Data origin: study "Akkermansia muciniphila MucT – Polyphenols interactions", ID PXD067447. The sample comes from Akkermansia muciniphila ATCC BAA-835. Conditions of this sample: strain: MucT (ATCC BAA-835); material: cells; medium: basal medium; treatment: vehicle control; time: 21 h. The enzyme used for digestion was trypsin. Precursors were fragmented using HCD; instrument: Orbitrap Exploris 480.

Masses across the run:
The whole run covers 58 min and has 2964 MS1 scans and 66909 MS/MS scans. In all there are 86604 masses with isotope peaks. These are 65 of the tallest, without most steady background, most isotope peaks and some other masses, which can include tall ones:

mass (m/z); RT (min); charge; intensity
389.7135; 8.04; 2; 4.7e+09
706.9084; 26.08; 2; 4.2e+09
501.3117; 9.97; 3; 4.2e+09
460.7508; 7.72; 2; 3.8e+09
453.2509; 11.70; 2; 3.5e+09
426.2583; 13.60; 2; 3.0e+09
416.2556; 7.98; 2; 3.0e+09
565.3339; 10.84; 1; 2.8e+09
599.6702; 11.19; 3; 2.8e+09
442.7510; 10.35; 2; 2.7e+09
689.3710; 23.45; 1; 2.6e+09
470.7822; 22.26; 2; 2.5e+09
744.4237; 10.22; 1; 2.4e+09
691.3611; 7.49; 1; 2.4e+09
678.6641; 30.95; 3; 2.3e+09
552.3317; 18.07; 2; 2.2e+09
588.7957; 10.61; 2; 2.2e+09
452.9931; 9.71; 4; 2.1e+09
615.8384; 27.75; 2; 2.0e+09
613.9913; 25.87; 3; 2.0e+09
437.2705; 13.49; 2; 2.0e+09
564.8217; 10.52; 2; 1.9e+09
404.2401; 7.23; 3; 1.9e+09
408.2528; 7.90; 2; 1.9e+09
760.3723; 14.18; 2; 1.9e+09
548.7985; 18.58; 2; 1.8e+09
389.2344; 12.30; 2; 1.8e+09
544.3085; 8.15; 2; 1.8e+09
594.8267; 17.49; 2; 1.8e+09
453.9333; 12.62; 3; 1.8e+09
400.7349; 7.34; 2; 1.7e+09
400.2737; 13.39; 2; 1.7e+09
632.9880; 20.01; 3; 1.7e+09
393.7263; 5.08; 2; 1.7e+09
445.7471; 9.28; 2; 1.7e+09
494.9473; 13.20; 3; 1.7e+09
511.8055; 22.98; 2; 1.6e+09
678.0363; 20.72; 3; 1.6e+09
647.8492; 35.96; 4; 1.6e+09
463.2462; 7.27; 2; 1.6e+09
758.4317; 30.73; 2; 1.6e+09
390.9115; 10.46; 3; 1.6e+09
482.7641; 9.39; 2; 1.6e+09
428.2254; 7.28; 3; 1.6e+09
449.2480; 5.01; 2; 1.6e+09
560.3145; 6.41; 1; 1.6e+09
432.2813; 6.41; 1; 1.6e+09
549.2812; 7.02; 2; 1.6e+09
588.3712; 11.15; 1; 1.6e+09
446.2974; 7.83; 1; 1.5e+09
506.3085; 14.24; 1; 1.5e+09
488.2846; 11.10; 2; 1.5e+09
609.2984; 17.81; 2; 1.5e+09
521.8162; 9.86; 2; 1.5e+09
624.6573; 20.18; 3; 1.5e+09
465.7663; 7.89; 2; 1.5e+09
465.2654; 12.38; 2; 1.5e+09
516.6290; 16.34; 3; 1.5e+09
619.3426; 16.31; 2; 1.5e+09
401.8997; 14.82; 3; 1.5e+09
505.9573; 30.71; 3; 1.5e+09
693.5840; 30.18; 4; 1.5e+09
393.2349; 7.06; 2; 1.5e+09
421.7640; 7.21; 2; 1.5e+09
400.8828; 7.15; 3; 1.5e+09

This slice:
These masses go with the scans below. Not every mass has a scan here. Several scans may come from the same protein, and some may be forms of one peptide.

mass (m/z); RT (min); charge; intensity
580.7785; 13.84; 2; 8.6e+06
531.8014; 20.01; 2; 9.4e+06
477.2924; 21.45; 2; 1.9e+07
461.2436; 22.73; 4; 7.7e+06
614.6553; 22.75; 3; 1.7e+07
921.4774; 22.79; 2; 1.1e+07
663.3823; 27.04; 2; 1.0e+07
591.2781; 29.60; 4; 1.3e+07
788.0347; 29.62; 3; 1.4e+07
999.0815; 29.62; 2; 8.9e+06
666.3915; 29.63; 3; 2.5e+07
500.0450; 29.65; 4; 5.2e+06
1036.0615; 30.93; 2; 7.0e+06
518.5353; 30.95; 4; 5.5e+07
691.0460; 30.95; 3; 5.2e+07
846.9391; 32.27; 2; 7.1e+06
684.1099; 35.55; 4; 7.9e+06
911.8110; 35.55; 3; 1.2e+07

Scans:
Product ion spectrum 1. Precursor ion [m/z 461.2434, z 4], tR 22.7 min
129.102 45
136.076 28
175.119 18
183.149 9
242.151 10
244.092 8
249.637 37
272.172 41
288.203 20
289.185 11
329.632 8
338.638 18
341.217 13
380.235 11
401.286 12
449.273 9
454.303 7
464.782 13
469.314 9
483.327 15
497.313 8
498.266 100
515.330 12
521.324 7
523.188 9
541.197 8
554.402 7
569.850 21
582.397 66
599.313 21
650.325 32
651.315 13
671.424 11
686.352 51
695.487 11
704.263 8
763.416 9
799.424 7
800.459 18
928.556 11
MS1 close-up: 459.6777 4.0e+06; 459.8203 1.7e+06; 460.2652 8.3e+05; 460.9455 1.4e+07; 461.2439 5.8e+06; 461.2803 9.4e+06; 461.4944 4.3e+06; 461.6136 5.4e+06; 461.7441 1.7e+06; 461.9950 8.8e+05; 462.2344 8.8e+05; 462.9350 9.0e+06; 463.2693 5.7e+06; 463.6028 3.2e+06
Identified fragments:
y1 +R 175.119
y2 +I 288.203
y3 +I 401.286
y4 +N 515.330
y6 +GV 671.424
y7 +E 800.459
y8 +K 928.556
y8^2 464.782
y9^2 +L 521.324
y10^2 +P 569.850
y10^3 380.235
b6 541.197
b7 +Y 704.263
b6-18 523.188
int. NII 341.217
Imm-Y 136.076
Candidates, best first:
  DGGHSSYPLKEGVNIIR: almost certain, 99%
From: Putative lipoprotein (Amuc_2001, B2UP41)
Probably co-isolated: LKGLAVISTPEPR [z=3] - y2 272.172, b5 483.327, y4 498.266, b6 582.397, y5 599.313, y7 799.424

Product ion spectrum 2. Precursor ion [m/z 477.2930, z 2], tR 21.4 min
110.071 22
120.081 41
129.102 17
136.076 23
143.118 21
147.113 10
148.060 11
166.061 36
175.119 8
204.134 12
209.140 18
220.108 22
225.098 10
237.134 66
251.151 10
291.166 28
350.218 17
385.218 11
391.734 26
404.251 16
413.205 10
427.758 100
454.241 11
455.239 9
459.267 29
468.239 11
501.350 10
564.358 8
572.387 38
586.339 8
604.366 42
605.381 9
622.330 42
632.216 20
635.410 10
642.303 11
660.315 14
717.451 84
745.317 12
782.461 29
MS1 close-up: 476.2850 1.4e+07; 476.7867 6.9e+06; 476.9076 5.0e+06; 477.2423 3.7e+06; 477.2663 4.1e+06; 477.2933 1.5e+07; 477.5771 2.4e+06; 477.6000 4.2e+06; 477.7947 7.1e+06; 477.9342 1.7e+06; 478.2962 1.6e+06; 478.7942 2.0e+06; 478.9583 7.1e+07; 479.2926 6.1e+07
Identified fragments:
y1 +K 147.113
y2 +G 204.134
y3 +S 291.166
y4 +L 404.251
y6 +SI 604.366
y7 +L 717.451
y8^2 +H 427.758
b2 +VH 237.134
b3 +L 350.218
y1-18 129.102
a2 209.140
int. HL 251.151
Imm-H 110.071
Candidates, best first:
  VHLSILSGK: almost certain, 99%
From: Putative lipoprotein (Amuc_2001, B2UP41)

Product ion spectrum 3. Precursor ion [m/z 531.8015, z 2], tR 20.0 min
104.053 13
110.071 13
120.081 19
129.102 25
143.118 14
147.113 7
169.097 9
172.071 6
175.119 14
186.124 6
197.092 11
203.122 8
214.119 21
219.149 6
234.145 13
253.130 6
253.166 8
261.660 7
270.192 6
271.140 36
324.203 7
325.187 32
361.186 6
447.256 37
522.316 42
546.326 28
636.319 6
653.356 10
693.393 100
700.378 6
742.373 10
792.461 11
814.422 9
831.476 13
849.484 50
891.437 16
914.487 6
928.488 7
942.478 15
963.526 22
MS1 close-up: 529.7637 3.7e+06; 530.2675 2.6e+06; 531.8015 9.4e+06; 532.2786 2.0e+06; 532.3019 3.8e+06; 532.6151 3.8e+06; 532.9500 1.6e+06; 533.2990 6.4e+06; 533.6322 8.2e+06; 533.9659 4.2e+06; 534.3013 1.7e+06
Identified fragments:
y1 +K 147.113
y2 +S 234.145
y5 +GGV 447.256
y6 +V 546.326
y7 +F 693.393
y8 +V 792.461
y9 +G 849.484
y10 +N 963.526
b2 +VN 214.119
b3 +G 271.140
y1-18 129.102
y9-18 831.476
b2-17 197.092
b3-18 253.130
a2 186.124
int. NG 172.071
int. FVGG 361.186
Imm-F 120.081
Candidates, best first:
  VNGVFVGGVSK: almost certain, 99%
From: Putative lipoprotein (Amuc_2001, B2UP41)

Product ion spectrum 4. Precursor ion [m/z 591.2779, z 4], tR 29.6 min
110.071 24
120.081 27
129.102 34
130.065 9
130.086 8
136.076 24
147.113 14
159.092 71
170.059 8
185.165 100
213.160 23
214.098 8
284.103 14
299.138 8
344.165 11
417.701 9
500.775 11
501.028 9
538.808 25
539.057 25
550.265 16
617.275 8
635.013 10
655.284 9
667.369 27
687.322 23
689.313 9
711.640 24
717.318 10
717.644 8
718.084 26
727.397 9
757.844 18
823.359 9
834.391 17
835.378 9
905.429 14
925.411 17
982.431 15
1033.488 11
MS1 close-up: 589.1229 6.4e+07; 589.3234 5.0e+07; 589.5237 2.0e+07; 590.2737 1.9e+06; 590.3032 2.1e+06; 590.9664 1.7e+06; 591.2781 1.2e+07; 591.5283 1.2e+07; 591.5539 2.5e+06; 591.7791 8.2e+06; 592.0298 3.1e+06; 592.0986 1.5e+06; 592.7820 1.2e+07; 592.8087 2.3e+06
Identified fragments:
y1 +K 147.113
y5 550.265
y6 +H 687.322
y6^2 344.165
y7 +F 834.391
y7^2 417.701
y8 +A 905.429
y10 +GA 1033.488
y14^2 689.313
y15^2 +H 757.844
y16^2 +M 823.359
y18^2 +GF 925.411
y18^3 617.275
y19^2 +N 982.431
y19^3 655.284
y20^3 +W 717.318
b2 +VI 213.160
y1-18 129.102
y1-17 130.086
a2 185.165
Imm-H 110.071
Imm-F 120.081
Imm-W 159.092
Candidates, best first:
  VIWNGFMHADGTGAAFHNGTMK: almost certain, 99%
From: Putative lipoprotein (Amuc_2001, B2UP41)

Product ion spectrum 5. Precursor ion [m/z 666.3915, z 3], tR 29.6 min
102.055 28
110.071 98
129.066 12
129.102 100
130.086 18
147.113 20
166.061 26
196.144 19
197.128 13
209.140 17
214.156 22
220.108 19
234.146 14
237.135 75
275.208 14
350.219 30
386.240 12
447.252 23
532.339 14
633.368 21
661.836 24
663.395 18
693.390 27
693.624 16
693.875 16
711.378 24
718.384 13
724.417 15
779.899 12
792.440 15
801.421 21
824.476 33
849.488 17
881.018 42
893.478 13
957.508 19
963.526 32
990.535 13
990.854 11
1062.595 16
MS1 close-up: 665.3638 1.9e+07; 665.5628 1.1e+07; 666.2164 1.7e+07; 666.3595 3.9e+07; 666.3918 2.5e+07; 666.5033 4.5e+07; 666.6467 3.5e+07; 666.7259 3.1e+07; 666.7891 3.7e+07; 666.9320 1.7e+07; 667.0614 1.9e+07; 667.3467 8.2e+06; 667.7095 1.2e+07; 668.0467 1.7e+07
Compared with scan 3, this peptide measures about 934.56 Da heavier. Shared peaks include that scan's y1, y2, y5, y7, y9 and y10.
Identified fragments:
y1 +K 147.113
y2 +S 234.146
y5 +GGV 447.252
y7 +FV 693.390
y9 +GV 849.488
y10 +N 963.526
y11 +V 1062.595
y15^2 724.417
y17^2 +SI 824.476
y18^2 +L 881.018
y19^3 +H 633.368
b2 +VH 237.135
b3 +L 350.219
y1-18 129.102
y1-17 130.086
a2 209.140
int. LSGK 386.240
Imm-H 110.071
Candidates, best first:
  VHLSILSGKVNGVFVGGVSK: almost certain, 99%
From: Putative lipoprotein (Amuc_2001, B2UP41)

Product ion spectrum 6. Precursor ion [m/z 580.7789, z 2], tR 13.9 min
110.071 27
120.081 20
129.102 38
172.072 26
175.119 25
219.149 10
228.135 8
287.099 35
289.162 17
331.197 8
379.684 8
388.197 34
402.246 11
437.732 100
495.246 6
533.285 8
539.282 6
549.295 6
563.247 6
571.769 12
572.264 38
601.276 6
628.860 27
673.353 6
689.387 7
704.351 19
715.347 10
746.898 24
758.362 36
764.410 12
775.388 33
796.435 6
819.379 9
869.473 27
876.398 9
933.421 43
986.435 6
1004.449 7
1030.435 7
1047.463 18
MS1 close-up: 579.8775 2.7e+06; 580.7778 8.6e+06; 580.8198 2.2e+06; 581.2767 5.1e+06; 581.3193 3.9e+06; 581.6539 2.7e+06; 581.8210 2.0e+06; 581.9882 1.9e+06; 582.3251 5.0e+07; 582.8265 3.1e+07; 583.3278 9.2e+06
Identified fragments:
y1 +R 175.119
y3 +GG 289.162
y4 +I 402.246
y5 +M 533.285
y7 +GN 704.351
y8 +D 819.379
y9 +G 876.398
y10 +G 933.421
y11 +N 1047.463
b2 +IN 228.135
b11 986.435
y11-17 1030.435
parent-18^2 571.769
parent-17^2 572.264
int. DGN 287.099
Candidates, best first:
  INGGDGNMIGGR: almost certain, 99%
From: Putative lipoprotein (Amuc_2001, B2UP41)

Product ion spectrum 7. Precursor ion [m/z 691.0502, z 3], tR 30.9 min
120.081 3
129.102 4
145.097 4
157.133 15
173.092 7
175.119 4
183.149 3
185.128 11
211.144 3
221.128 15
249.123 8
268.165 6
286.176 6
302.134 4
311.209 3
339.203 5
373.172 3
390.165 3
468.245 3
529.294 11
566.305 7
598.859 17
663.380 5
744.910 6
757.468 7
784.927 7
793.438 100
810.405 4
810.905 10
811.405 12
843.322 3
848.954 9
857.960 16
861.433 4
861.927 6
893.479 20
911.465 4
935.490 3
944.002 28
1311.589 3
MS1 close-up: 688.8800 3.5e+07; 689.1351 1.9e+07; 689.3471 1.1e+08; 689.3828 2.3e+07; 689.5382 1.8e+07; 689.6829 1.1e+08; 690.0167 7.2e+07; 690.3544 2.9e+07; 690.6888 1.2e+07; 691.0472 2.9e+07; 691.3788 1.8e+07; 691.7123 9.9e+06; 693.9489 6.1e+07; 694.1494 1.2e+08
Identified fragments:
y1 +R 175.119
y6 757.468
y10^2 598.859
y11^2 +E 663.380
y12^2 +Y 744.910
y13^2 +P 793.438
y14^2 +E 857.960
y15^2 +A 893.479
y16^2 +T 944.002
b2 +AL 185.128
b3 +T 286.176
y13-17^2 784.927
y14-18^2 848.954
y16-17^2 935.490
b3-18 268.165
b4-18 339.203
b5-18 468.245
a2 157.133
int. TA-28 145.097
int. TA 173.092
int. TAE 302.134
int. EPY 390.165
Candidates, best first:
  ALTAEPYEPVKDLAERLR: highly likely, 90%
From: Putative lipoprotein (Amuc_2001, B2UP41)

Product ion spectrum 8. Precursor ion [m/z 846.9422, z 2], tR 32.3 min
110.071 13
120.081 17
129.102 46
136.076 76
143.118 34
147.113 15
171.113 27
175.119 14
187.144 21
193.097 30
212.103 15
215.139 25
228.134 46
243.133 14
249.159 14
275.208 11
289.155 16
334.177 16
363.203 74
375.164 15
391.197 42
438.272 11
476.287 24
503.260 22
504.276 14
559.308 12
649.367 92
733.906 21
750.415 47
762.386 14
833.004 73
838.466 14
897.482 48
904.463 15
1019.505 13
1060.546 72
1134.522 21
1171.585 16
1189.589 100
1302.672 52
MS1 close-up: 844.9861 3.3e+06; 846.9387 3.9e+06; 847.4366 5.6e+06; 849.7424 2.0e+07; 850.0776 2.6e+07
Identified fragments:
y1 +K 147.113
y2 +K 275.208
y3 +Y 438.272
y5 +PN 649.367
y6 +T 750.415
y7 +F 897.482
y8 +Y 1060.546
y9 +E 1189.589
y10 +I 1302.672
b2 +GL 171.113
b3 +G 228.134
b4 +Y 391.197
b5 +I 504.276
y1-18 129.102
y9-18 1171.585
a2 143.118
a4 363.203
a5 476.287
int. PN 212.103
int. IE-28 215.139
int. IE 243.133
int. LGY 334.177
int. PNY 375.164
int. PNYK 503.260
Imm-F 120.081
Imm-Y 136.076
Candidates, best first:
  GLGYIEYFTPNYKK: highly likely, 90%
From: Putative lipoprotein (Amuc_2001, B2UP41)

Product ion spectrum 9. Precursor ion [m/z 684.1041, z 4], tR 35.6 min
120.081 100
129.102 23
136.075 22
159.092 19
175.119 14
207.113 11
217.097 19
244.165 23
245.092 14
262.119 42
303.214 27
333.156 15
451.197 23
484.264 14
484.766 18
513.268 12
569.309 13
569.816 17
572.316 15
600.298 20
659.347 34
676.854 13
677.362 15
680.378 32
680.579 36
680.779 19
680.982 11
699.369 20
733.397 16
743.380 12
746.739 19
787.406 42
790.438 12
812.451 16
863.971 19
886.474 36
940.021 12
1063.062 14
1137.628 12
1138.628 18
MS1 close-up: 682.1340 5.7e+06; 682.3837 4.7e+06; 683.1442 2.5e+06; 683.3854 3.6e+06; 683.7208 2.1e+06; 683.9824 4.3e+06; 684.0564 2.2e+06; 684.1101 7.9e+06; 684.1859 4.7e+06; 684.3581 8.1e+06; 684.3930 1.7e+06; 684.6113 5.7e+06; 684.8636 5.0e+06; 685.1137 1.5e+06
Identified fragments:
y1 +R 175.119
y2 +K 303.214
y5 +GPD 572.316
y6 +S 659.347
y7 +Q 787.406
y8 +V 886.474
y13^2 743.380
y15^2 +LK 863.971
y19^2 1063.062
y20^3 +L 746.739
b2 +FN 262.119
b3 +A 333.156
y17-18^2 940.021
b2-17 245.092
Imm-F 120.081
Imm-Y 136.075
Imm-W 159.092
Candidates, best first:
  FNAYLNNGILKGENWLVQSGPDKR: highly likely, 90%
From: Putative lipoprotein (Amuc_2001, B2UP41)

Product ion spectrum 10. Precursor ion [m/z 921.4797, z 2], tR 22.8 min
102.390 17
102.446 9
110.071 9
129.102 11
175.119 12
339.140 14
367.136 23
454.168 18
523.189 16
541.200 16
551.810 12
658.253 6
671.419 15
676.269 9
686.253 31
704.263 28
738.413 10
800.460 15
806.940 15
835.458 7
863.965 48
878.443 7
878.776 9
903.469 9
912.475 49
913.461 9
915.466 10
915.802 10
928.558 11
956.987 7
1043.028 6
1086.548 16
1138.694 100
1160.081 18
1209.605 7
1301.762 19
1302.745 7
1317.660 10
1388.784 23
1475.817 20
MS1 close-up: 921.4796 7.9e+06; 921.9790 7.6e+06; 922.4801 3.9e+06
The same neutral mass as scan 1, at another charge and at about the same time. Recurring here: scan 1's b6, b7, y1, y6, y7 and y8.
Identified fragments:
y1 +R 175.119
y6 671.419
y7 +E 800.460
y8 +K 928.558
y10 +PL 1138.694
y11 +Y 1301.762
y12 +S 1388.784
y13 +S 1475.817
y13^2 738.413
y14^2 +H 806.940
y15^2 +G 835.458
y16^2 +G 863.965
b4 367.136
b5 +S 454.168
b6 +S 541.200
b7 +Y 704.263
b6-18 523.189
b7-18 686.253
a4 339.140
a7 676.269
parent-18^2 912.475
Imm-H 110.071
Candidates, best first:
  DGGHSSYPLKEGVNIIR: almost certain, 99%
From: Putative lipoprotein (Amuc_2001, B2UP41)

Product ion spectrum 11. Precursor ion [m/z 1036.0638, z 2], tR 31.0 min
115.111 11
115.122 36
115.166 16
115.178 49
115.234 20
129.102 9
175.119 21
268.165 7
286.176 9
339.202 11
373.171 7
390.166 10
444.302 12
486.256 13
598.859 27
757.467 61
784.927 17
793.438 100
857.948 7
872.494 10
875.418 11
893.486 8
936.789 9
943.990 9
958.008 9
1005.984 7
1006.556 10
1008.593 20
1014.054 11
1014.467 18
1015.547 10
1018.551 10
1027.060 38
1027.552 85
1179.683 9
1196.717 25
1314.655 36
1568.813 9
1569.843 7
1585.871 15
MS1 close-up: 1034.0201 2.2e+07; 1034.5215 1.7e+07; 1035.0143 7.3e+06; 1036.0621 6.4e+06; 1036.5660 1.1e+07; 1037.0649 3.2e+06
The same neutral mass as scan 7, at another charge and at about the same time. Recurring here: that scan's b3, y1, y6, y10^2 and y13^2.
Identified fragments:
y1 +R 175.119
y3 +RL 444.302
y6 +LAE 757.467
y7 +D 872.494
y10 +PVK 1196.717
y10^2 598.859
y13 +PYE 1585.871
y13^2 793.438
b3 +ALT 286.176
b5 +AE 486.256
b8 +PYE 875.418
b12 1314.655
y10-17 1179.683
y13-17^2 784.927
b3-18 268.165
b4-18 339.202
parent-18^2 1027.060
parent-17^2 1027.552
int. EPY 390.166
Candidates, best first:
  ALTAEPYEPVKDLAERLR: almost certain, 99%
From: Putative lipoprotein (Amuc_2001, B2UP41)

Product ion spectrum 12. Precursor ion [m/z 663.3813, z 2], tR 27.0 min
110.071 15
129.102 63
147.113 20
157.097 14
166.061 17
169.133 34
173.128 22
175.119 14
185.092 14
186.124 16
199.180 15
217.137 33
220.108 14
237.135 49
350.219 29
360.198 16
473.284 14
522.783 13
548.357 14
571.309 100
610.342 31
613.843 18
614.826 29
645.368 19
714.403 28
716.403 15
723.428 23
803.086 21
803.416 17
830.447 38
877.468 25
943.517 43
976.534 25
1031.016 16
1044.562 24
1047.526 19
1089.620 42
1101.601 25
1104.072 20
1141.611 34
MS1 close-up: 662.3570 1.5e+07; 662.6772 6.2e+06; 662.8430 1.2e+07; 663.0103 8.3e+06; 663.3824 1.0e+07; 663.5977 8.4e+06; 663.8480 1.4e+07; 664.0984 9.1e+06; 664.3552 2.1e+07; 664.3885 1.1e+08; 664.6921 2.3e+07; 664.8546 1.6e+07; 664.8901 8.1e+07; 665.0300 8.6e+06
Identified fragments:
y1 +K 147.113
y6 714.403
y7 +Y 877.468
y8 +V 976.534
y9 +L 1089.620
y10^2 +H 613.843
b2 +VH 237.135
b3 +L 350.219
y1-18 129.102
Imm-H 110.071
Candidates, best first:
  VHLVYPVEELK: highly likely, 90%
From: Putative lipoprotein (Amuc_2001, B2UP41)

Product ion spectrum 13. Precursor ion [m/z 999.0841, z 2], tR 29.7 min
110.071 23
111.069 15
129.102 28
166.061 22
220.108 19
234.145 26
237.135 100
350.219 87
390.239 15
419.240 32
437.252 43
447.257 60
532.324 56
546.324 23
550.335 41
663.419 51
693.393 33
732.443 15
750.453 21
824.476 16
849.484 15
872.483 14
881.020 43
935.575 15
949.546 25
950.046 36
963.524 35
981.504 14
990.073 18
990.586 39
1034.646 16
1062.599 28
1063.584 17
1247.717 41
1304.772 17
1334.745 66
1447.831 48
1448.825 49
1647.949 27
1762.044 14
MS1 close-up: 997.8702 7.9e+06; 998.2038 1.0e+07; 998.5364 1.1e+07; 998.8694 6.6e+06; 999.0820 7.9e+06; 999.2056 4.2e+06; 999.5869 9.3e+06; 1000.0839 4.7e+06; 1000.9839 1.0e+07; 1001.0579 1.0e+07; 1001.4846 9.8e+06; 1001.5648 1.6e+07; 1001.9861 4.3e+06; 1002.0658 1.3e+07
The same neutral mass as scan 5, at another charge and at about the same time. Shared peaks include that scan's y2, y5, y7, y9, y10, y11, y17^2 and y18^2.
Identified fragments:
y2 +SK 234.145
y4 +GV 390.239
y5 +G 447.257
y6 +V 546.324
y7 +F 693.393
y9 +GV 849.484
y10 +N 963.524
y11 +V 1062.599
y13 +GK 1247.717
y14 +S 1334.745
y15 +L 1447.831
y17 +SI 1647.949
y17^2 824.476
y18^2 +L 881.020
y19^2 +H 949.546
b2 +VH 237.135
b3 +L 350.219
b4 +S 437.252
b5 +I 550.335
b6 +L 663.419
b7 +S 750.453
b9 +GK 935.575
b10 +V 1034.646
b13 +NGV 1304.772
y1-18 129.102
b4-18 419.240
b5-18 532.324
b7-18 732.443
parent-18^2 990.073
Imm-H 110.071
y19^2 isotope 950.046
y15 isotope 1448.825
Candidates, best first:
  VHLSILSGKVNGVFVGGVSK: almost certain, 99%
From: Putative lipoprotein (Amuc_2001, B2UP41)

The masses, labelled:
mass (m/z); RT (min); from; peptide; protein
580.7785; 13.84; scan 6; INGGDGNMIGGR; Putative lipoprotein (B2UP41)
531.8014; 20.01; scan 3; VNGVFVGGVSK; Putative lipoprotein (B2UP41)
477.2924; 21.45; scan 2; VHLSILSGK; Putative lipoprotein (B2UP41)
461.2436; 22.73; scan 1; DGGHSSYPLKEGVNIIR; Putative lipoprotein (B2UP41)
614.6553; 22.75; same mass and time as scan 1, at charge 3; DGGHSSYPLKEGVNIIR; Putative lipoprotein (B2UP41)
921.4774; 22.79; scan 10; DGGHSSYPLKEGVNIIR; Putative lipoprotein (B2UP41)
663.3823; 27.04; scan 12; VHLVYPVEELK; Putative lipoprotein (B2UP41)
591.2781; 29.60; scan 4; VIWNGFMHADGTGAAFHNGTMK; Putative lipoprotein (B2UP41)
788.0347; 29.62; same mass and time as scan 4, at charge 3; VIWNGFMHADGTGAAFHNGTMK; Putative lipoprotein (B2UP41)
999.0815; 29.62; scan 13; VHLSILSGKVNGVFVGGVSK; Putative lipoprotein (B2UP41)
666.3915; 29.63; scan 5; VHLSILSGKVNGVFVGGVSK; Putative lipoprotein (B2UP41)
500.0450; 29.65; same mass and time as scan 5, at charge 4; VHLSILSGKVNGVFVGGVSK; Putative lipoprotein (B2UP41)
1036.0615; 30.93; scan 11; ALTAEPYEPVKDLAERLR; Putative lipoprotein (B2UP41)
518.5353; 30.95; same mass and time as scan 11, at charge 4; ALTAEPYEPVKDLAERLR; Putative lipoprotein (B2UP41)
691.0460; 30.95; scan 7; ALTAEPYEPVKDLAERLR; Putative lipoprotein (B2UP41)
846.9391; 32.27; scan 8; GLGYIEYFTPNYKK; Putative lipoprotein (B2UP41)
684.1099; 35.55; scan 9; FNAYLNNGILKGENWLVQSGPDKR; Putative lipoprotein (B2UP41)
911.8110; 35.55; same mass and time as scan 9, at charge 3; FNAYLNNGILKGENWLVQSGPDKR; Putative lipoprotein (B2UP41)

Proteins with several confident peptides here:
- Scans 1, 2, 3, 4, 5, 6, 7, 8, 9, 10, 11, 12 and 13: 10 peptides of Putative lipoprotein (Amuc_2001, B2UP41). These scans cover residues 147-164, 207-223, 228-241, 245-264, 287-297, 339-360 and 422-457 of its 679 residues.